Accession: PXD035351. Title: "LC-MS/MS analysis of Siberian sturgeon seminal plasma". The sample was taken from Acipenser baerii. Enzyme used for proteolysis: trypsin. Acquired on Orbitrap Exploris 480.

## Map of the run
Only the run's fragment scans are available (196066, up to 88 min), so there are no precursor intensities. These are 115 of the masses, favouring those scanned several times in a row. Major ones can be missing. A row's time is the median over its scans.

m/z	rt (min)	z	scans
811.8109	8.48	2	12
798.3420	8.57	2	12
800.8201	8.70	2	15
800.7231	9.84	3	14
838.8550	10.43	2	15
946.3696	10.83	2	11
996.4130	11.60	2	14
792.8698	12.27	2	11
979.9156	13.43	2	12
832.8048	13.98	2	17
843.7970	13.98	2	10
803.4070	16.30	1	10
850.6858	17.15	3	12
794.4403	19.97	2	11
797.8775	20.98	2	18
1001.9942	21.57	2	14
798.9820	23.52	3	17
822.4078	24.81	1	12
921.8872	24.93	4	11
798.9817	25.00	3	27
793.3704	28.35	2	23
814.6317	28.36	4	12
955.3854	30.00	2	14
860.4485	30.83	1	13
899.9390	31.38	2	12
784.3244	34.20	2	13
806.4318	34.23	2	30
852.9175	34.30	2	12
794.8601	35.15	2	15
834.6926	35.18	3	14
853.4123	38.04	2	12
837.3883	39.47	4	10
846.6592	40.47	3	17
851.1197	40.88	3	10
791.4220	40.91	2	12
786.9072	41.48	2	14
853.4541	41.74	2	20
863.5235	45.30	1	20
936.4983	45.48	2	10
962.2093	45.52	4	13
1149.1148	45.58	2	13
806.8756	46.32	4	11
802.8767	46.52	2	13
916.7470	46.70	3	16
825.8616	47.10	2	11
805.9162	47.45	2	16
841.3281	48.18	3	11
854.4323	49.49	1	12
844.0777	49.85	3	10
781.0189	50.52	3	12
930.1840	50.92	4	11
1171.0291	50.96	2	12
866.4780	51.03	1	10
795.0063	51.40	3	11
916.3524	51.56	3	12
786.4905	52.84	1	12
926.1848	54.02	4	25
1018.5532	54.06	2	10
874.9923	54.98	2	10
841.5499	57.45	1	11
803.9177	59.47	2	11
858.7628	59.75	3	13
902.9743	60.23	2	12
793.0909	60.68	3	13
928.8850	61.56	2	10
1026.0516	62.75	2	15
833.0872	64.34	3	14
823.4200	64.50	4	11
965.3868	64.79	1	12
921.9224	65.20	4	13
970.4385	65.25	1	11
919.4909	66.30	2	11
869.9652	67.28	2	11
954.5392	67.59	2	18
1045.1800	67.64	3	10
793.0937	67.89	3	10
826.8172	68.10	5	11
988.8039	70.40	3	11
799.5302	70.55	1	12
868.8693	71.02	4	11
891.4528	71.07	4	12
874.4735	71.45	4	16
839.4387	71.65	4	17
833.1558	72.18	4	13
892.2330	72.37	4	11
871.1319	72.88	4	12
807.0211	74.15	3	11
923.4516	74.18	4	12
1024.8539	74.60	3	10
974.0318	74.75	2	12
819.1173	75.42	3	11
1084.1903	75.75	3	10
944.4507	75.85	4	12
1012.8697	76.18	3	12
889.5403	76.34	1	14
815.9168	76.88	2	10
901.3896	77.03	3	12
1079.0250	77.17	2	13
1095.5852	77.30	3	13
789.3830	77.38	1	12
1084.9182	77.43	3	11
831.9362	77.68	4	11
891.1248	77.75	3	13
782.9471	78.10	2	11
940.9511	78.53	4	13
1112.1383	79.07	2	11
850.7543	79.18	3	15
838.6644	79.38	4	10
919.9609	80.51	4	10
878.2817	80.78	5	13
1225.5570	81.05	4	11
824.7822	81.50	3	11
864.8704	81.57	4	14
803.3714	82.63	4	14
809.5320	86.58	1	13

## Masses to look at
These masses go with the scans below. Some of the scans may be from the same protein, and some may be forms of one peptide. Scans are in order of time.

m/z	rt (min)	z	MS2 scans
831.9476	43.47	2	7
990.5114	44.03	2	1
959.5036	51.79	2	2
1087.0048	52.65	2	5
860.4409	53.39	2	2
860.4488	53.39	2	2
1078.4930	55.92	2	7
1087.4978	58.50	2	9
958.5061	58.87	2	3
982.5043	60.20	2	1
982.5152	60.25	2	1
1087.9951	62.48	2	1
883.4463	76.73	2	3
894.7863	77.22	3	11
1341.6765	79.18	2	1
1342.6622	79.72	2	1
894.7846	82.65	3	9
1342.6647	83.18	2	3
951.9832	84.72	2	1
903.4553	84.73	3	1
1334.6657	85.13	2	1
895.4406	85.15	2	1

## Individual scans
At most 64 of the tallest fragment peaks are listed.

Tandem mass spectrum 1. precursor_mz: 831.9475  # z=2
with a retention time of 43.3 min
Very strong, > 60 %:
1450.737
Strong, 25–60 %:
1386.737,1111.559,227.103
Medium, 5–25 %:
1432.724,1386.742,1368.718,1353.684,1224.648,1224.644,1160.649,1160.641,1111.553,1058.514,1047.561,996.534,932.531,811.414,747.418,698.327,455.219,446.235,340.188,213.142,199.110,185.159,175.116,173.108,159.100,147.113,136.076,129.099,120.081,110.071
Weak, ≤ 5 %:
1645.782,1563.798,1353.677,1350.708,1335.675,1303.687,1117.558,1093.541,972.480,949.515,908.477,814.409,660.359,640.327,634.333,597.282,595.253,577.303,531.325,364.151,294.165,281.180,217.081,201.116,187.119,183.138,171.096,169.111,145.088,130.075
Peaks accounted for: y1 +R at 175.116 | y5 at 597.282 | y6 +T at 698.327 | y7 +L at 811.414 | y9 +GK at 996.534 | y10 +N(+0.98) at 1111.559 | y11 +L at 1224.644 | y12 +E at 1353.684 | y13 +P at 1450.737 | y6-CH4SO at 634.333 | y7-CH4SO at 747.418 | y9-CH4SO at 932.531 | y10-CH4SO at 1047.561 | y10-H2O at 1093.541 | y11-CH4SO at 1160.641 | y12-H2O at 1335.675 | y13-CH4SO at 1386.742 | y13-H2O at 1432.724 | internal-IPE at 340.188 | internal-PELN(+0.98)GK at 640.327 | immonium F at 120.081
Sequence: VIPELN(+0.98)GKLTGM(+15.99)AFR
Posterior probability: 99%
Other possibilities: none close
Source protein: Glyceraldehyde-3-phosphate dehydrogenase (EOD39_11521, A0A444UNJ5, Acipenser ruthenus)

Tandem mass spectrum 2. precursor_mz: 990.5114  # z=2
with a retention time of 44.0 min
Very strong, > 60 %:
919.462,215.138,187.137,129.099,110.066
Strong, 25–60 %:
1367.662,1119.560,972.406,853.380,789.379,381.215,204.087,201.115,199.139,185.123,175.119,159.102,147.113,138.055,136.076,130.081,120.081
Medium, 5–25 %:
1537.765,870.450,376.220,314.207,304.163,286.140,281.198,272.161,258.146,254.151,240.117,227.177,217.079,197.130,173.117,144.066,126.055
Peaks accounted for: y1 +K at 147.113 | y3 +TQ at 376.220 | y8 at 919.462 | y12 at 1367.662 | y14 +GL at 1537.765 | b2 +TI at 215.138 | b3 +V at 314.207 | y2-NH3 at 258.146 | b2-H2O at 197.130 | internal-VEG at 286.140 | immonium Y at 136.076
Sequence: TIVEGLM(+15.99)TTVHAYTATQK
Posterior probability: 90%
Other possibilities: none close
Source protein: Glyceraldehyde-3-phosphate dehydrogenase (EOD39_11521, A0A444UNJ5, Acipenser ruthenus)

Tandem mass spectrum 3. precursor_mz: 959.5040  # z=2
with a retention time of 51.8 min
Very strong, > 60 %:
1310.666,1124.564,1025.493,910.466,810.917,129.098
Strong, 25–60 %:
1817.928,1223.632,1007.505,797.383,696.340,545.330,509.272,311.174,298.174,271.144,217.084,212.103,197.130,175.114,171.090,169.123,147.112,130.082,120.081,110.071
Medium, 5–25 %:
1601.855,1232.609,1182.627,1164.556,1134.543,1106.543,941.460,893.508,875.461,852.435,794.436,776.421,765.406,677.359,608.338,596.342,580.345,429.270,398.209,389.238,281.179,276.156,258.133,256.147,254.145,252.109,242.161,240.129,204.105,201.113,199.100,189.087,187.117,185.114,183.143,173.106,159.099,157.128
Peaks accounted for: y1 +K at 147.112 | y2 +E at 276.156 | y3 +L at 389.238 | y5 +C(+47.98)R at 696.340 | y6 +T at 797.383 | y7 +L at 910.466 | y8 +D at 1025.493 | y9 +V at 1124.564 | y10 +V at 1223.632 | y11 +S at 1310.666 | y14++ +PNV at 810.917 | b2 +VP at 197.130 | b3 +T at 298.174 | b5 +PN at 509.272 | b6 +V at 608.338 | b8 +SV at 794.436 | b9 +V at 893.508 | y9-H2O at 1106.543 | y15-H2O++ at 852.435 | b7-H2O at 677.359 | b8-H2O at 776.421 | a6 at 580.345 | internal-PN at 212.103 | internal-PNV at 311.174 | internal-PNVSVV at 596.342
Sequence: VPTPNVSVVDLTC(+47.98)RLEK
Posterior probability: 90%
Other possibilities: none close
Source protein: Glyceraldehyde-3-phosphate dehydrogenase (EOD39_11521, A0A444UNJ5, Acipenser ruthenus)

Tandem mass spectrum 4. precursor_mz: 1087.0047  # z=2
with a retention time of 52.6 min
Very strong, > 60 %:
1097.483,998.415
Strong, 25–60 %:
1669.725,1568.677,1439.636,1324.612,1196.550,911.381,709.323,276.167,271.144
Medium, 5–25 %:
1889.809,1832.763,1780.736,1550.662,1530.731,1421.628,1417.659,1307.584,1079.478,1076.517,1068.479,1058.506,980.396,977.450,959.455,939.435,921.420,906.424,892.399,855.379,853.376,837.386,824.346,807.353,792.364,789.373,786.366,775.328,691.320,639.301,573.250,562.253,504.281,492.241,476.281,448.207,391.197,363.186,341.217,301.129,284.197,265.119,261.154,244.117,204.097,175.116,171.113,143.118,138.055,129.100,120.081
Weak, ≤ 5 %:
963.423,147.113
Peaks accounted for: y1 +R at 175.116 | y2 +T at 276.167 | y3 +D at 391.197 | y4 +G at 448.207 | y5 +N at 562.253 | y6 +F at 709.323 | y7 +D at 824.346 | y8 +S at 911.381 | y9 +S at 998.415 | y10 +V at 1097.483 | y11 +V at 1196.550 | y12 +Q at 1324.612 | y13 +D at 1439.636 | y14 +E at 1568.677 | y15 +T at 1669.725 | y17 +GY at 1889.809 | y19++ +IL at 1058.506 | b2 +GI at 171.113 | b3 +L at 284.197 | b4 +G at 341.217 | b5 +Y at 504.281 | b9 at 977.450 | b10 +V at 1076.517 | y6-H2O at 691.320 | y9-H2O at 980.396 | y10-H2O at 1079.478 | y12-NH3 at 1307.584 | y13-H2O at 1421.628 | y14-H2O at 1550.662 | b9-H2O at 959.455 | a2 at 143.118 | internal-YT at 265.119 | immonium F at 120.081
Sequence: GILGYTEDQVVSSDFNGDTR
Posterior probability: 99%
Other possibilities: none close
Source protein: Glyceraldehyde-3-phosphate dehydrogenase (EOD39_11521, A0A444UNJ5, Acipenser ruthenus)

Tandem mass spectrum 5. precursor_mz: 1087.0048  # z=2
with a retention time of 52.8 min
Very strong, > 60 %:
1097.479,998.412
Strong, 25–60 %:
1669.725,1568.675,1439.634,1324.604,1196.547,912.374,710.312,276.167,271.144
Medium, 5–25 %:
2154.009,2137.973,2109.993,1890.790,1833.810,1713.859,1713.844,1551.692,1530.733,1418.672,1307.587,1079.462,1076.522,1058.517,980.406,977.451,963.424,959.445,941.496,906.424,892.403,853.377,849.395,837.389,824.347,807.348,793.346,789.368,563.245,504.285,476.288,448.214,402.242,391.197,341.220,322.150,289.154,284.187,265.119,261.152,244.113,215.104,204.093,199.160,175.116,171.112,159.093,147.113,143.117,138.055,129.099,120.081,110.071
Same precursor as scan 4 and at about the same time. The peaks in common include scan 4's y7, y9, y10, y11, y12, y13, y14 and y15.
Peaks accounted for: y1 +R at 175.116 | y2 +T at 276.167 | y3 +D at 391.197 | y4 +G at 448.214 | y7 +DFN at 824.347 | y9 +SS at 998.412 | y10 +V at 1097.479 | y11 +V at 1196.547 | y12 +Q at 1324.604 | y13 +D at 1439.634 | y14 +E at 1568.675 | y15 +T at 1669.725 | b2 +GI at 171.112 | b4 +LG at 341.220 | b5 +Y at 504.285 | b8 +TED at 849.395 | b9 +Q at 977.451 | b10 +V at 1076.522 | y9-H2O at 980.406 | y10-H2O at 1079.462 | y12-NH3 at 1307.587 | b9-H2O at 959.445 | b10-H2O at 1058.517 | a2 at 143.117 | a5 at 476.288 | internal-YT at 265.119 | immonium F at 120.081
Sequence: GILGYTEDQVVSSDFNGDTR
Posterior probability: 99%
Other possibilities: none close
Source protein: Glyceraldehyde-3-phosphate dehydrogenase (EOD39_11521, A0A444UNJ5, Acipenser ruthenus)

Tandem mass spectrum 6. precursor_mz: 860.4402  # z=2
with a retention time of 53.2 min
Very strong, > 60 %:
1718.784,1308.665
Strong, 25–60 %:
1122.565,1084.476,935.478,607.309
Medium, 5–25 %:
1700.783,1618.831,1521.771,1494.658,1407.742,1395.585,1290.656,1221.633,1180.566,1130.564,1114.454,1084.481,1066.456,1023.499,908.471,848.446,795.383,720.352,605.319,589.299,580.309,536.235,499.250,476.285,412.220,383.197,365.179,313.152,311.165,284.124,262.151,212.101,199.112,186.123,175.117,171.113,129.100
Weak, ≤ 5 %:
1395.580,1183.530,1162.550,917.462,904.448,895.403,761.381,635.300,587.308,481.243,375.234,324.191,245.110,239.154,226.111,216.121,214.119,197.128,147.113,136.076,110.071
Peaks accounted for: y1 +K at 147.113 | y6 at 795.383 | y7 +L at 908.471 | y8 +D at 1023.499 | y9 +V at 1122.565 | y10 +V at 1221.633 | y11 +S at 1308.665 | y12 +V at 1407.742 | y13 +N at 1521.771 | y14 +P at 1618.831 | b2 +TP at 199.112 | b3 +N at 313.152 | b4 +V at 412.220 | b5 +S at 499.250 | y11-H2O at 1290.656 | b5-H2O at 481.243 | b6-H2O at 580.309 | a2 at 171.113
Sequence: TPNVSVVDLTC(+45.99)RLEK
Posterior probability: 99%
Other possibilities: none close
Source protein: Glyceraldehyde-3-phosphate dehydrogenase (EOD39_11521, A0A444UNJ5, Acipenser ruthenus)

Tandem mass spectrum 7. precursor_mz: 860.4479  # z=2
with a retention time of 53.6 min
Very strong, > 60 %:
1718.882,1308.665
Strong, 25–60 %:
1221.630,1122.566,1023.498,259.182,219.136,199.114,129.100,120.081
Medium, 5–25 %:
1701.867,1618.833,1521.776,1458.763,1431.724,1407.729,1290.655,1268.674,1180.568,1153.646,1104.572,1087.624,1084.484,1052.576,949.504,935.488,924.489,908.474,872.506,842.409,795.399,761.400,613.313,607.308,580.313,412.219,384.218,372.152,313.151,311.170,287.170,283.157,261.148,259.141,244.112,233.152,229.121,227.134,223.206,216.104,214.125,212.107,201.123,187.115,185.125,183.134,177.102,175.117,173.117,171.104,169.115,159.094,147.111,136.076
Same precursor as scan 6 and at about the same time. The peaks in common include that scan's y7, y8, y9, y10, y11, y12, y13 and y14.
Peaks accounted for: y1 +K at 147.111 | y7 at 908.474 | y8 +D at 1023.498 | y9 +V at 1122.566 | y10 +V at 1221.630 | y11 +S at 1308.665 | y12 +V at 1407.729 | y13 +N at 1521.776 | y14 +P at 1618.833 | b3 +TPN at 313.151 | b4 +V at 412.219 | y11-H2O at 1290.655 | b6-H2O at 580.313 | internal-PNV at 311.170
Sequence: TPNVSVVDLTC(+45.99)RLEK
Posterior probability: 99%
Other possibilities: none close
Source protein: Glyceraldehyde-3-phosphate dehydrogenase (EOD39_11521, A0A444UNJ5, Acipenser ruthenus)

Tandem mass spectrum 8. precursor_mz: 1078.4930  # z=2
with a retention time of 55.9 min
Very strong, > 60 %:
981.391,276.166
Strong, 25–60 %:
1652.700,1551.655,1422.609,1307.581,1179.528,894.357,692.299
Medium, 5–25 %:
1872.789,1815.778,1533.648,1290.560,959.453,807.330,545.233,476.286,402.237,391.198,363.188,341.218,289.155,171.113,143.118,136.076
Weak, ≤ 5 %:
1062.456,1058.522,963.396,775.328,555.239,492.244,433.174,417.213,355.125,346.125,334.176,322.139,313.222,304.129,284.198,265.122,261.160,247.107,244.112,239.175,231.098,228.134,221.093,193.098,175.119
Compared with scan 4, the neutral mass is about 17.02 Da lighter. Recurring here: that scan's b2, b3, b4, y1, y2 and y3. Moved by the same mass: scan 4's y5 to 545.233, y6 to 692.299, y7 to 807.330, y8 to 894.357, y9 to 981.391.
Peaks accounted for: y1 +R at 175.119 | y2 +T at 276.166 | y3 +D at 391.198 | y5 +N(-17.03)G at 545.233 | y6 +F at 692.299 | y7 +D at 807.330 | y8 +S at 894.357 | y9 +S at 981.391 | y11 +VV at 1179.528 | y12 +Q at 1307.581 | y13 +D at 1422.609 | y14 +E at 1551.655 | y15 +T at 1652.700 | y16 +Y at 1815.778 | y17 +G at 1872.789 | b2 +GI at 171.113 | b3 +L at 284.198 | b4 +G at 341.218 | y10-H2O at 1062.456 | y12-NH3 at 1290.560 | y14-H2O at 1533.648 | b9-H2O at 959.453 | b10-H2O at 1058.522 | a2 at 143.118 | a4 at 313.222 | internal-GY-CO at 193.098 | internal-GY at 221.093 | internal-QV at 228.134 | internal-TE at 231.098 | internal-GYT-H2O at 304.129 | internal-GYT at 322.139 | internal-LGY at 334.176 | internal-TED at 346.125 | immonium Y at 136.076
Sequence: GILGYTEDQVVSSDFN(-17.03)GDTR
Posterior probability: 70%
Other possibilities: none close
Source protein: Glyceraldehyde-3-phosphate dehydrogenase (EOD39_11521, A0A444UNJ5, Acipenser ruthenus), if the peptide is right

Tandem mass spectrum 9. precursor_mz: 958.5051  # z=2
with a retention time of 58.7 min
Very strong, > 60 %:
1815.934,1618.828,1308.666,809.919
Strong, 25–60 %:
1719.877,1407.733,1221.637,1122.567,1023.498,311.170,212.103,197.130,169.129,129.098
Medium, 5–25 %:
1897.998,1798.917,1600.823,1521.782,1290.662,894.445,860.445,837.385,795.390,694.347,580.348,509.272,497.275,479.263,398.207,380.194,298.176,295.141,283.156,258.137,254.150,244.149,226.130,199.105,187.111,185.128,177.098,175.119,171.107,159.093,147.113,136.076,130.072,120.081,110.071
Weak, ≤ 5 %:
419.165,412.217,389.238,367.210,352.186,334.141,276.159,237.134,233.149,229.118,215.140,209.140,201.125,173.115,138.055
Against scan 3, the neutral mass is about 2.00 Da lighter. Recurring here: that scan's b2, b3, b5, y1, y2 and y3. Moved by the same mass: scan 3's y5 to 694.347, y6 to 795.390, y8 to 1023.498, y9 to 1122.567, y10 to 1221.637.
Peaks accounted for: y1 +K at 147.113 | y2 +E at 276.159 | y3 +L at 389.238 | y5 +C(+45.99)R at 694.347 | y6 +T at 795.390 | y8 +DL at 1023.498 | y9 +V at 1122.567 | y10 +V at 1221.637 | y11 +S at 1308.666 | y12 +V at 1407.733 | y13 +N at 1521.782 | y14 +P at 1618.828 | y14++ at 809.919 | y15 +T at 1719.877 | y15++ at 860.445 | b2 +VP at 197.130 | b3 +T at 298.176 | b5 +PN at 509.272 | y11-H2O at 1290.662 | y14-H2O at 1600.823 | y16-H2O at 1798.917 | internal-DL-CO at 201.125 | internal-PN at 212.103 | internal-LT at 215.140 | internal-DL at 229.118 | internal-PNV at 311.170 | internal-PNVS at 398.207 | internal-TPNV at 412.217 | internal-PNVSV at 497.275
Sequence: VPTPNVSVVDLTC(+45.99)RLEK
Posterior probability: 99%
Other possibilities: none close
Source protein: Glyceraldehyde-3-phosphate dehydrogenase (EOD39_11521, A0A444UNJ5, Acipenser ruthenus)

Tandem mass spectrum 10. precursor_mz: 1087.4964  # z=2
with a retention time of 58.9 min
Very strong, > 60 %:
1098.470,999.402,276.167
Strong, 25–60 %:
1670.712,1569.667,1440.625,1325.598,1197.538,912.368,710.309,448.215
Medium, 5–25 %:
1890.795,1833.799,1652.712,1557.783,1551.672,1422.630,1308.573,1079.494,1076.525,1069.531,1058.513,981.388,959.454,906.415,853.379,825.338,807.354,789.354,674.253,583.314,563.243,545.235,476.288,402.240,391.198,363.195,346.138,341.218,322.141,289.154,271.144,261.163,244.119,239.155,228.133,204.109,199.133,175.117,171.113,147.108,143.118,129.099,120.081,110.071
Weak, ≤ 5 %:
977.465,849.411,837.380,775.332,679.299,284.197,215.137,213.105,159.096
Against scan 5, the neutral mass is about 0.98 Da heavier. The peaks in common include that scan's b2, b4, b9, b10, y1, y2, y3 and y4. Shifted by that mass: scan 5's y7 to 825.338, y9 to 999.402, y10 to 1098.470, y11 to 1197.538, y12 to 1325.598.
Peaks accounted for: y1 +R at 175.117 | y2 +T at 276.167 | y3 +D at 391.198 | y4 +G at 448.215 | y5 +N(+0.98) at 563.243 | y6 +F at 710.309 | y7 +D at 825.338 | y8 +S at 912.368 | y9 +S at 999.402 | y10 +V at 1098.470 | y11 +V at 1197.538 | y12 +Q at 1325.598 | y13 +D at 1440.625 | y14 +E at 1569.667 | y15 +T at 1670.712 | y17 +GY at 1890.795 | b2 +GI at 171.113 | b3 +L at 284.197 | b4 +G at 341.218 | b9 at 977.465 | b10 +V at 1076.525 | y5-H2O at 545.235 | y9-H2O at 981.388 | y12-NH3 at 1308.573 | y15-H2O at 1652.712 | b9-H2O at 959.454 | b10-H2O at 1058.513 | a2 at 143.118 | internal-QV at 228.133 | internal-GYT at 322.141 | immonium F at 120.081
Sequence: GILGYTEDQVVSSDFN(+0.98)GDTR
Posterior probability: 99%
Other possibilities: none close
Source protein: Glyceraldehyde-3-phosphate dehydrogenase (EOD39_11521, A0A444UNJ5, Acipenser ruthenus)

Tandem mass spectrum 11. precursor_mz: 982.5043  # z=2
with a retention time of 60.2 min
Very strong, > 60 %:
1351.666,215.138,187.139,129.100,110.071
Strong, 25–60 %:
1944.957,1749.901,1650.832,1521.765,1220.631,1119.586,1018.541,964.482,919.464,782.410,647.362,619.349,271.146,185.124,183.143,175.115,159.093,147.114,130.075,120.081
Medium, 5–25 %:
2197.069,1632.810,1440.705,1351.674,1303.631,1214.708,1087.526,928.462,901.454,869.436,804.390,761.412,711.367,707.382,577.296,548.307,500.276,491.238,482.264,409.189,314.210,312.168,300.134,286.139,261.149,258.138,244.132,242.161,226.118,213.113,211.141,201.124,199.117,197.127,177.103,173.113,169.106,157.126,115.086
Relative to scan 2, this peptide measures about 16.01 Da lighter. Recurring here: scan 2's b2, b3, y1 and y8. Shifted by that mass: that scan's y12 to 1351.666, y14 to 1521.765.
Peaks accounted for: y1 +K at 147.114 | y5 at 548.307 | y6 +Y at 711.367 | y7 +A at 782.410 | y8 +H at 919.464 | y9 +V at 1018.541 | y10 +T at 1119.586 | y11 +T at 1220.631 | y12 +M at 1351.666 | y14 +GL at 1521.765 | y15 +E at 1650.832 | y16 +V at 1749.901 | b2 +TI at 215.138 | b3 +V at 314.210 | b5 +EG at 500.276 | y8-H2O at 901.454 | y15-H2O at 1632.810 | b2-H2O at 197.127 | b5-H2O at 482.264 | internal-VEG at 286.139 | immonium H at 110.071
Sequence: TIVEGLMTTVHAYTATQK
Posterior probability: 99%
Other possibilities: none close
Source protein: Glyceraldehyde-3-phosphate dehydrogenase (EOD39_11521, A0A444UNJ5, Acipenser ruthenus)

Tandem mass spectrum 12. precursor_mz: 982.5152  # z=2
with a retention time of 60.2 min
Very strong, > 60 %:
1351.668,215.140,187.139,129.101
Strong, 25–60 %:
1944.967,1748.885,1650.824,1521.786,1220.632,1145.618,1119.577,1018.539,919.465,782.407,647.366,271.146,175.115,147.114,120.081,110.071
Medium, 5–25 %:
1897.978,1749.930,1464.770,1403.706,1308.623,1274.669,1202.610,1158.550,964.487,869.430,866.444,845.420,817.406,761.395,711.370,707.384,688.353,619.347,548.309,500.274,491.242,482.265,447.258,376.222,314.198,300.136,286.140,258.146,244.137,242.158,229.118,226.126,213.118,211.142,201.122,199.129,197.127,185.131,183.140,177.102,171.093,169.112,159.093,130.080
Same precursor as scan 11 and at about the same time. Shared peaks include scan 11's y7, y8, y9, y10, y11, y12, y14 and y15.
Peaks accounted for: y1 +K at 147.114 | y3 +TQ at 376.222 | y4 +A at 447.258 | y5 +T at 548.309 | y6 +Y at 711.370 | y7 +A at 782.407 | y8 +H at 919.465 | y9 +V at 1018.539 | y10 +T at 1119.577 | y11 +T at 1220.632 | y12 +M at 1351.668 | y13 +L at 1464.770 | y14 +G at 1521.786 | y14++ at 761.395 | y15 +E at 1650.824 | b2 +TI at 215.140 | b5 +VEG at 500.274 | y2-NH3 at 258.146 | y11-H2O at 1202.610 | y15-NH3++ at 817.406 | y16-H2O++ at 866.444 | b2-H2O at 197.127 | b5-H2O at 482.265 | internal-TV at 201.122 | internal-VE at 229.118 | internal-VEG at 286.140 | immonium H at 110.071
Sequence: TIVEGLMTTVHAYTATQK
Posterior probability: 99%
Other possibilities: none close
Source protein: Glyceraldehyde-3-phosphate dehydrogenase (EOD39_11521, A0A444UNJ5, Acipenser ruthenus)

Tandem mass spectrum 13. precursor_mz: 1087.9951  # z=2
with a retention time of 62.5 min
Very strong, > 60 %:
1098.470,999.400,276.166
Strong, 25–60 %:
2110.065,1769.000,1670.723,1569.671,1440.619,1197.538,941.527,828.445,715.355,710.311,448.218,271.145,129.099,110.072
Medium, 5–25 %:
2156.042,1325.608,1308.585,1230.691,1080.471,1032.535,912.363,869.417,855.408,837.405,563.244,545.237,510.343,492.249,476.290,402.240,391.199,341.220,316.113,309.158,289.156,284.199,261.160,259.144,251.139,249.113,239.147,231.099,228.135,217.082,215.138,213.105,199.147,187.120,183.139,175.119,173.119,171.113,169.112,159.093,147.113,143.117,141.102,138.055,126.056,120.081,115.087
Peaks accounted for: y1 +R at 175.119 | y2 +T at 276.166 | y3 +D at 391.199 | y4 +G at 448.218 | y5 +N(+0.98) at 563.244 | y6 +F at 710.311 | y8 +SD at 912.363 | y9 +S at 999.400 | y10 +V at 1098.470 | y11 +V at 1197.538 | y12 +Q at 1325.608 | y13 +D at 1440.619 | y14 +E at 1569.671 | y15 +T at 1670.723 | b2 +GI at 171.113 | b3 +L at 284.199 | b4 +G at 341.220 | y2-NH3 at 259.144 | y5-H2O at 545.237 | y10-H2O at 1080.471 | y12-NH3 at 1308.585 | a2 at 143.117 | internal-DT at 217.082 | internal-QV at 228.135 | internal-TE at 231.099 | immonium F at 120.081
Sequence: GILGYTEDQVVSSDFN(+0.98)GDTR picked at isotope +1
Posterior probability: 90%
Other possibilities: none close
Source protein: Glyceraldehyde-3-phosphate dehydrogenase (EOD39_11521, A0A444UNJ5, Acipenser ruthenus)

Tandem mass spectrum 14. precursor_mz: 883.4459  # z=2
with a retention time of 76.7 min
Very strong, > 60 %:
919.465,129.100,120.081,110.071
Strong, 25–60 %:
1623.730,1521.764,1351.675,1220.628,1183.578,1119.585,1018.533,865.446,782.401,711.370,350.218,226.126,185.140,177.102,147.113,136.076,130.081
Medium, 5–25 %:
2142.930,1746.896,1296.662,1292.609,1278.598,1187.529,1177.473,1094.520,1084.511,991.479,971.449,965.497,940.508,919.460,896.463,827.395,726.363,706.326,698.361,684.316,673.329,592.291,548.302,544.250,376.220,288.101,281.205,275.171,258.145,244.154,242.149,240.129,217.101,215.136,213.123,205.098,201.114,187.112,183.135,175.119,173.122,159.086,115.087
Relative to scan 2, the neutral mass is about 214.13 Da lighter. The peaks in common include that scan's y1, y3 and y8.
Peaks accounted for: y1 +K at 147.113 | y2 +Q at 275.171 | y3 +T at 376.220 | y5 +TA at 548.302 | y6 +Y at 711.370 | y7 +A at 782.401 | y8 +H at 919.465 | y9 +V at 1018.533 | y10 +T at 1119.585 | y11 +T at 1220.628 | a3 at 258.145 | immonium H at 110.071 | immonium Y at 136.076
Sequence: VEGLM(+15.99)TTVHAYTATQK
Posterior probability: 99%
Other possibilities: none close
Source protein: Glyceraldehyde-3-phosphate dehydrogenase (EOD39_11521, A0A444UNJ5, Acipenser ruthenus)

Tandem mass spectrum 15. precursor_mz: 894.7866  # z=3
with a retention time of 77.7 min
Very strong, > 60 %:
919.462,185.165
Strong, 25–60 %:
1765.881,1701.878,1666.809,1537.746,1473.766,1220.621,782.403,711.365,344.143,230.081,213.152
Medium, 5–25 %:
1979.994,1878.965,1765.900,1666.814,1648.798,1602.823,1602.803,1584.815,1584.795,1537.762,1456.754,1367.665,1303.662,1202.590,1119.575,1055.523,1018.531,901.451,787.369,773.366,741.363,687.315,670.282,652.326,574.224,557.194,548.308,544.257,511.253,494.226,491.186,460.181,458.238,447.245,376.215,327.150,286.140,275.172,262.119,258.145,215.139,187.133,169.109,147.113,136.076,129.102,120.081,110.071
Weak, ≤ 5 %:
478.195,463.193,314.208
Relative to scan 2, this peptide measures about 702.33 Da heavier. Shared peaks include scan 2's y1, y3, y8, y12 and y14.
Peaks accounted for: y1 +K at 147.113 | y2 +Q at 275.172 | y3 +T at 376.215 | y5 +TA at 548.308 | y6 +Y at 711.365 | y7 +A at 782.403 | y8 +H at 919.462 | y9 +V at 1018.531 | y10 +T at 1119.575 | y11 +T at 1220.621 | y12 +M(+15.99) at 1367.665 | y14 +GL at 1537.762 | y15 +E at 1666.809 | y16 +V at 1765.881 | y17 +I at 1878.965 | y18 +T at 1979.994 | b11 at 1202.590 | y1-H2O at 129.102 | y2-NH3 at 258.145 | y8-H2O at 901.451 | y12-CH4SO at 1303.662 | y14-CH4SO at 1473.766 | y15-CH4SO at 1602.803 | y15-H2O at 1648.798 | y16-CH4SO at 1701.878 | y19-NH3++ at 1055.523 | b7-NH3 at 787.369 | a2 at 185.165 | internal-TI at 215.139 | internal-NF at 262.119 | internal-VEG at 286.140 | internal-TIV at 314.208 | internal-DNFT at 478.195 | internal-NDNF at 491.186 | immonium H at 110.071 | immonium F at 120.081 | immonium Y at 136.076
Sequence: VINDNFTIVEGLM(+15.99)TTVHAYTATQK
Posterior probability: 99%
Other possibilities: none close
Source protein: Glyceraldehyde-3-phosphate dehydrogenase (EOD39_11521, A0A444UNJ5, Acipenser ruthenus)

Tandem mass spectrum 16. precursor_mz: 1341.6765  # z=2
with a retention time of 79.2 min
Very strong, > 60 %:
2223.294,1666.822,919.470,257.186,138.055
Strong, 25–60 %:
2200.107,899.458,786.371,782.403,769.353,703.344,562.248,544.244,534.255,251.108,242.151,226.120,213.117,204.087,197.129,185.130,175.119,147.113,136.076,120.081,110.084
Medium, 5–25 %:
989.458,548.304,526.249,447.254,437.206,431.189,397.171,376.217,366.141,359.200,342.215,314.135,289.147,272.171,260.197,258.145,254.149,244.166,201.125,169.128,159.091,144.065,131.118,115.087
Same neutral mass as scan 15, in a different charge state. The peaks in common include scan 15's y1, y3, y5, y7, y8 and y15.
Peaks accounted for: y1 +K at 147.113 | y3 +TQ at 376.217 | y4 +A at 447.254 | y5 +T at 548.304 | y7 +AY at 782.403 | y8 +H at 919.470 | y15 at 1666.822 | b6 at 703.344 | y2-NH3 at 258.145 | b7-H2O at 786.371 | b8-H2O at 899.458 | internal-YTAT at 437.206 | immonium F at 120.081 | immonium Y at 136.076
Sequence: VINDNFTIVEGLM(+15.99)TTVHAYTATQK
Posterior probability: 90%
Other possibilities: none close
Source protein: Glyceraldehyde-3-phosphate dehydrogenase (EOD39_11521, A0A444UNJ5, Acipenser ruthenus)

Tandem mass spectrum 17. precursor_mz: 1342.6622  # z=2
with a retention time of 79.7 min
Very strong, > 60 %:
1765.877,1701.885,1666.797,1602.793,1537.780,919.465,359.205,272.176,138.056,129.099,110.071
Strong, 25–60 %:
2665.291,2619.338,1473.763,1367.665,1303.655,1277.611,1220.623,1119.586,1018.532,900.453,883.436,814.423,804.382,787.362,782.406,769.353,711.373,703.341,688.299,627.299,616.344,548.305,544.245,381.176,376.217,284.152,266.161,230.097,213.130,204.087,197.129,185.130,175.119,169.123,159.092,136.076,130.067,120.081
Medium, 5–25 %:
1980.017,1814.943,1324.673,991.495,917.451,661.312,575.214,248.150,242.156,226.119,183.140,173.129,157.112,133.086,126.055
Peaks accounted for: y3 +TQK at 376.217 | y5 +TA at 548.305 | y6 +Y at 711.373 | y7 +A at 782.406 | y8 +H at 919.465 | y9 +V at 1018.532 | y10 +T at 1119.586 | y11 +T at 1220.623 | y12 +M(+15.99) at 1367.665 | y14 +GL at 1537.780 | y15 +E at 1666.797 | y16 +V at 1765.877 | y16++ at 883.436 | y18 +TI at 1980.017 | y14-CH4SO at 1473.763 | y16-CH4SO at 1701.885 | b7-H2O at 787.362 | b8-H2O at 900.453 | immonium H at 110.071 | immonium F at 120.081 | immonium Y at 136.076
Sequence: VIN(+0.98)DNFTIVEGLM(+15.99)TTVHAYTATQK picked at isotope +1
Posterior probability: 60%
Other possibilities: VINDN(+0.98)FTIVEGLM(+15.99)TTVHAYTATQK picked at isotope +1 [30%]
Source protein: Glyceraldehyde-3-phosphate dehydrogenase (EOD39_11521, A0A444UNJ5, Acipenser ruthenus)

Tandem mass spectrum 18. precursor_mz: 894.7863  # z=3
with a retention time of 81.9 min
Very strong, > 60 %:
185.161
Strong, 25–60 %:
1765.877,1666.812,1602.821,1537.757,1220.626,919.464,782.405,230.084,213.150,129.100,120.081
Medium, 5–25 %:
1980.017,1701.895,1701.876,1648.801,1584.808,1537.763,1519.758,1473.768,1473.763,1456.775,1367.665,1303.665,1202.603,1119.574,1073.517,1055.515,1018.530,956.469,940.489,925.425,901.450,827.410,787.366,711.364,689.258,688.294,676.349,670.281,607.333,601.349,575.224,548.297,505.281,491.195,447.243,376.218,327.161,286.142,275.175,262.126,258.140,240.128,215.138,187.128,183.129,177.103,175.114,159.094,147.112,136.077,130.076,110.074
The same precursor as scan 15, but 4 min later. Recurring here: scan 15's y9, y10, y11, y12, y14, y15, y16 and y18.
Peaks accounted for: y1 +K at 147.112 | y2 +Q at 275.175 | y3 +T at 376.218 | y5 +TA at 548.297 | y6 +Y at 711.364 | y7 +A at 782.405 | y8 +H at 919.464 | y9 +V at 1018.530 | y10 +T at 1119.574 | y11 +T at 1220.626 | y12 +M(+15.99) at 1367.665 | y14 +GL at 1537.763 | y15 +E at 1666.812 | y16 +V at 1765.877 | y18 +TI at 1980.017 | b11 at 1202.603 | y2-NH3 at 258.140 | y8-H2O at 901.450 | y12-CH4SO at 1303.665 | y14-CH4SO at 1473.768 | y14-H2O at 1519.758 | y15-H2O at 1648.801 | y16-CH4SO at 1701.876 | y19-NH3++ at 1055.515 | b7-NH3 at 787.366 | a2 at 185.161 | internal-TI at 215.138 | internal-VEG at 286.142 | immonium H at 110.074 | immonium F at 120.081 | immonium Y at 136.077
Sequence: VINDNFTIVEGLM(+15.99)TTVHAYTATQK
Posterior probability: 99%
Other possibilities: none close
Source protein: Glyceraldehyde-3-phosphate dehydrogenase (EOD39_11521, A0A444UNJ5, Acipenser ruthenus)

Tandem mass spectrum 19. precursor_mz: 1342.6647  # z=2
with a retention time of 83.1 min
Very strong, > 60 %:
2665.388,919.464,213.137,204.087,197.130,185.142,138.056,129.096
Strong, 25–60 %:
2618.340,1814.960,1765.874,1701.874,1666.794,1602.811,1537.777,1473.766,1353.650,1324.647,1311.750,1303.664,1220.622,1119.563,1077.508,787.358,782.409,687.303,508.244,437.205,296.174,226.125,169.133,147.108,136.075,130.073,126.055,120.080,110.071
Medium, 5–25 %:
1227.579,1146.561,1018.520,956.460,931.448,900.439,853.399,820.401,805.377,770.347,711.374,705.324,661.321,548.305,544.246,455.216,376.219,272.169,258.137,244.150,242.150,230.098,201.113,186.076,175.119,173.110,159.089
Peaks accounted for: y3 +TQK at 376.219 | y5 +TA at 548.305 | y6 +Y at 711.374 | y7 +A at 782.409 | y8 +H at 919.464 | y9 +V at 1018.520 | y10 +T at 1119.563 | y11 +T at 1220.622 | y14 +GLM(+15.99) at 1537.777 | y15 +E at 1666.794 | y16 +V at 1765.874 | b7 at 805.377 | b10 +IVE at 1146.561 | y12-CH4SO at 1303.664 | y14-CH4SO at 1473.766 | y15-CH4SO at 1602.811 | y16-CH4SO at 1701.874 | y17-CH4SO at 1814.960 | y22-NH3++ at 1227.579 | b6-NH3 at 687.303 | b7-H2O at 787.358 | b8-H2O at 900.439 | internal-YTAT at 437.205 | immonium H at 110.071 | immonium F at 120.080 | immonium Y at 136.075
Sequence: VIN(+0.98)DNFTIVEGLM(+15.99)TTVHAYTATQK picked at isotope +1
Posterior probability: 70%
Other possibilities: VINDN(+0.98)FTIVEGLM(+15.99)TTVHAYTATQK picked at isotope +1 [20%]
Source protein: Glyceraldehyde-3-phosphate dehydrogenase (EOD39_11521, A0A444UNJ5, Acipenser ruthenus)

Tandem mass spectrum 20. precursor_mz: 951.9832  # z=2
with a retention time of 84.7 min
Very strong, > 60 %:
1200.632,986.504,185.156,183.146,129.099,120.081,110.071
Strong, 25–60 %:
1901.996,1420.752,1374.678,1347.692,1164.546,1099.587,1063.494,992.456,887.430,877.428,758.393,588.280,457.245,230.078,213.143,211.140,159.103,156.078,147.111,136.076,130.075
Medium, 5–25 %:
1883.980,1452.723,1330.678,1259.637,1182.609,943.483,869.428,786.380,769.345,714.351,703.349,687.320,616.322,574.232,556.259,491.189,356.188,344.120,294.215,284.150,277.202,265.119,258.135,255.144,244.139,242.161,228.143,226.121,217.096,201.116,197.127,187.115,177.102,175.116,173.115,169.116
Relative to scan 18, this peptide measures about 779.39 Da lighter. Shifted by that mass: that scan's y12 to 588.280 (y5 here), y14 to 758.393 (y7 here), y15 to 887.430 (y8 here), y16 to 986.504 (y9 here), y18 to 1200.632 (y11 here).
Peaks accounted for: y1 +H at 156.078 | y2 +V at 255.144 | y3 +T at 356.188 | y4 +T at 457.245 | y5 +M at 588.280 | y7 +GL at 758.393 | y8 +E at 887.430 | y9 +V at 986.504 | y10 +I at 1099.587 | y11 +T at 1200.632 | y12 +F at 1347.692 | b6 at 703.349 | y8-H2O at 869.428 | y11-H2O at 1182.609 | b7-H2O at 786.380 | precursor-NH3++ at 943.483 | internal-NDN at 344.120 | internal-NDNF at 491.189 | immonium H at 110.071 | immonium F at 120.081
Sequence: VINDNFTIVEGLMTTVH
Posterior probability: 99%
Other possibilities: none close
Source protein: Glyceraldehyde-3-phosphate dehydrogenase (EOD39_11521, A0A444UNJ5, Acipenser ruthenus)

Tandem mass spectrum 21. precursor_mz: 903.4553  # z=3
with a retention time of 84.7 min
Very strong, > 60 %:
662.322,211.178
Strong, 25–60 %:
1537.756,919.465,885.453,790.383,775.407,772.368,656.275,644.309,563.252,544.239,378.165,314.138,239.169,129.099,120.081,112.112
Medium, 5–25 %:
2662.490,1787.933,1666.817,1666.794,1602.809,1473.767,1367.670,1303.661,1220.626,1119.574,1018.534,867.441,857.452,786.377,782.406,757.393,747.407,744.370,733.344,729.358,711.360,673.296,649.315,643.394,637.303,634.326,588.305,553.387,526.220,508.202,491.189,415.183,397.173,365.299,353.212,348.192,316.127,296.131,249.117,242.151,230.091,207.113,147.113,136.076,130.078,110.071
Against scan 16, this peptide measures about 26.01 Da heavier. Recurring here: that scan's y1, y7, y8 and y15. Shifted by that mass: scan 16's b6 to 729.358.
Peaks accounted for: y1 +K at 147.113 | y6 at 711.360 | y7 +A at 782.406 | y8 +H at 919.465 | y9 +V at 1018.534 | y10 +T at 1119.574 | y11 +T at 1220.626 | y12 +M(+15.99) at 1367.670 | y14 +GL at 1537.756 | y15 +E at 1666.817 | b6 at 729.358 | y12-CH4SO at 1303.661 | y14-CH4SO at 1473.767 | y15-CH4SO at 1602.809 | a2 at 211.178 | internal-NDNF at 491.189 | immonium H at 110.071 | immonium F at 120.081 | immonium Y at 136.076
Sequence: (+26.02)-VINDNFTIVEGLM(+15.99)TTVHAYTATQK
Posterior probability: 85%
Other possibilities: none close
Source protein: Glyceraldehyde-3-phosphate dehydrogenase (EOD39_11521, A0A444UNJ5, Acipenser ruthenus)

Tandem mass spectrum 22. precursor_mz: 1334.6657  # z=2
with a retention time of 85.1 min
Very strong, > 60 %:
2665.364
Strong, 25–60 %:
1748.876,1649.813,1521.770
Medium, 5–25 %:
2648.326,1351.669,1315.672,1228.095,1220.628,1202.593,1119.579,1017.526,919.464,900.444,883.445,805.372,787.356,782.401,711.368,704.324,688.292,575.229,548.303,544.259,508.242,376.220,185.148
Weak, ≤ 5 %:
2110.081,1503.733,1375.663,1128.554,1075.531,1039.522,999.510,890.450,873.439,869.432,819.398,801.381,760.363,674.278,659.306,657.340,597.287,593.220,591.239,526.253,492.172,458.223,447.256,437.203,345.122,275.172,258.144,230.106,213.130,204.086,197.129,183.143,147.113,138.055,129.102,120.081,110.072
Peaks accounted for: y1 +K at 147.113 | y2 +Q at 275.172 | y3 +T at 376.220 | y4 +A at 447.256 | y5 +T at 548.303 | y6 +Y at 711.368 | y7 +A at 782.401 | y8 +H at 919.464 | y10 +TV at 1119.579 | y11 +T at 1220.628 | y12 +M at 1351.669 | y14 +GL at 1521.770 | y22++ at 1228.095 | b6 at 704.324 | b7 +T at 805.372 | b9 +IV at 1017.526 | b15 at 1649.813 | b16 +V at 1748.876 | y1-H2O at 129.102 | y2-NH3 at 258.144 | b7-H2O at 787.356 | b8-H2O at 900.444 | b9-H2O at 999.510 | b10-H2O at 1128.554 | internal-YTAT at 437.203 | internal-N(+0.98)DNF at 492.172 | immonium H at 110.072 | immonium F at 120.081
Sequence: VIN(+0.98)DNFTIVEGLMTTVHAYTATQK picked at isotope +1
Posterior probability: 55%
Other possibilities: VINDN(+0.98)FTIVEGLMTTVHAYTATQK picked at isotope +1 [35%]
Source protein: Glyceraldehyde-3-phosphate dehydrogenase (EOD39_11521, A0A444UNJ5, Acipenser ruthenus)

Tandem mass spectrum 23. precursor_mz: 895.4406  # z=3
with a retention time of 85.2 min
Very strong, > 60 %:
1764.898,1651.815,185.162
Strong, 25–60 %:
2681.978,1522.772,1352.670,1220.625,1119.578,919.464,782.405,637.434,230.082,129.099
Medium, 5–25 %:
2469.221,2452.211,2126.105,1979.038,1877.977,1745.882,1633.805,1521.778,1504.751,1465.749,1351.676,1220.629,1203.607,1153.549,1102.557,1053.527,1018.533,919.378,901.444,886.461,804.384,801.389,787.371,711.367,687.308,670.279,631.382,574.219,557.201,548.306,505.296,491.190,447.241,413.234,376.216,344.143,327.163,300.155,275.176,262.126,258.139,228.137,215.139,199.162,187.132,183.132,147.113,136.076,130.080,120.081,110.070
Peaks accounted for: y1 +K at 147.113 | y2 +Q at 275.176 | y3 +T at 376.216 | y5 +TA at 548.306 | y6 +Y at 711.367 | y7 +A at 782.405 | y8 +H at 919.464 | y9 +V at 1018.533 | y10 +T at 1119.578 | y11 +T at 1220.625 | y10-NH3 at 1102.557 | b6-NH3 at 687.308 | b7-H2O at 787.371 | a2 at 185.162 | internal-TI at 215.139 | internal-EGL at 300.155 | internal-IN(+0.98)D at 344.143 | immonium H at 110.070 | immonium F at 120.081 | immonium Y at 136.076
Sequence: VIN(+0.98)DNFTIVEGLM(+15.99)TTVHAYTATQK picked at isotope +1
Posterior probability: 30%
Other possibilities: VIN(+0.98)DN(+0.98)FTIVEGLM(+15.99)TTVHAYTATQK [25%]; VINDN(+0.98)FTIVEGLM(+15.99)TTVHAYTATQK picked at isotope +1 [20%]
A deamidated peptide is hard to tell from a heavier isotope of the unmodified one.
Source protein: Glyceraldehyde-3-phosphate dehydrogenase (EOD39_11521, A0A444UNJ5, Acipenser ruthenus), if the peptide is right

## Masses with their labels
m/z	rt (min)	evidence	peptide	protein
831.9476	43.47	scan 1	VIPELN(+0.98)GKLTGM(+15.99)AFR	Glyceraldehyde-3-phosphate dehydrogenase (A0A444UNJ5)
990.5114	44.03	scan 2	TIVEGLM(+15.99)TTVHAYTATQK	Glyceraldehyde-3-phosphate dehydrogenase (A0A444UNJ5)
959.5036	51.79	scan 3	VPTPNVSVVDLTC(+47.98)RLEK	Glyceraldehyde-3-phosphate dehydrogenase (A0A444UNJ5)
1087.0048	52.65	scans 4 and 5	GILGYTEDQVVSSDFNGDTR	Glyceraldehyde-3-phosphate dehydrogenase (A0A444UNJ5)
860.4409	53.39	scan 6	TPNVSVVDLTC(+45.99)RLEK	Glyceraldehyde-3-phosphate dehydrogenase (A0A444UNJ5)
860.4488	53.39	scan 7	TPNVSVVDLTC(+45.99)RLEK	Glyceraldehyde-3-phosphate dehydrogenase (A0A444UNJ5)
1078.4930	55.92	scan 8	GILGYTEDQVVSSDFN(-17.03)GDTR (uncertain)	Glyceraldehyde-3-phosphate dehydrogenase (A0A444UNJ5), if the peptide is right
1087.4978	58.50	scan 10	GILGYTEDQVVSSDFN(+0.98)GDTR	Glyceraldehyde-3-phosphate dehydrogenase (A0A444UNJ5)
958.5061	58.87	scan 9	VPTPNVSVVDLTC(+45.99)RLEK	Glyceraldehyde-3-phosphate dehydrogenase (A0A444UNJ5)
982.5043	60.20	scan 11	TIVEGLMTTVHAYTATQK	Glyceraldehyde-3-phosphate dehydrogenase (A0A444UNJ5)
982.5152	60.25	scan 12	TIVEGLMTTVHAYTATQK	Glyceraldehyde-3-phosphate dehydrogenase (A0A444UNJ5)
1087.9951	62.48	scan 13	GILGYTEDQVVSSDFN(+0.98)GDTR picked at isotope +1	Glyceraldehyde-3-phosphate dehydrogenase (A0A444UNJ5)
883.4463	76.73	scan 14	VEGLM(+15.99)TTVHAYTATQK	Glyceraldehyde-3-phosphate dehydrogenase (A0A444UNJ5)
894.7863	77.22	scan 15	VINDNFTIVEGLM(+15.99)TTVHAYTATQK	Glyceraldehyde-3-phosphate dehydrogenase (A0A444UNJ5)
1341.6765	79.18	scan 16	VINDNFTIVEGLM(+15.99)TTVHAYTATQK	Glyceraldehyde-3-phosphate dehydrogenase (A0A444UNJ5)
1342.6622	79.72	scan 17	VIN(+0.98)DNFTIVEGLM(+15.99)TTVHAYTATQK picked at isotope +1 (uncertain)	Glyceraldehyde-3-phosphate dehydrogenase (A0A444UNJ5)
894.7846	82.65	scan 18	VINDNFTIVEGLM(+15.99)TTVHAYTATQK	Glyceraldehyde-3-phosphate dehydrogenase (A0A444UNJ5)
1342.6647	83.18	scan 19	VIN(+0.98)DNFTIVEGLM(+15.99)TTVHAYTATQK picked at isotope +1 (uncertain)	Glyceraldehyde-3-phosphate dehydrogenase (A0A444UNJ5)
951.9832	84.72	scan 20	VINDNFTIVEGLMTTVH	Glyceraldehyde-3-phosphate dehydrogenase (A0A444UNJ5)
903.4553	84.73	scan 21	(+26.02)-VINDNFTIVEGLM(+15.99)TTVHAYTATQK	Glyceraldehyde-3-phosphate dehydrogenase (A0A444UNJ5)
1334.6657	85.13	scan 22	VIN(+0.98)DNFTIVEGLMTTVHAYTATQK picked at isotope +1 (uncertain)	Glyceraldehyde-3-phosphate dehydrogenase (A0A444UNJ5)
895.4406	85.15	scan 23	VIN(+0.98)DNFTIVEGLM(+15.99)TTVHAYTATQK picked at isotope +1 (only a guess)	Glyceraldehyde-3-phosphate dehydrogenase (A0A444UNJ5), if the peptide is right

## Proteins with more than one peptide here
- Scans 1, 2, 3, 4, 5, 6, 7, 9, 10, 11, 12, 13, 14, 15, 16, 17, 18, 19, 20, 21 and 22: 8 peptides of Glyceraldehyde-3-phosphate dehydrogenase (EOD39_11521, A0A444UNJ5, Acipenser ruthenus). These scans cover residues 161-184, 218-249 and 270-289 of its 333 residues. Scans 8 and 23 may belong here too.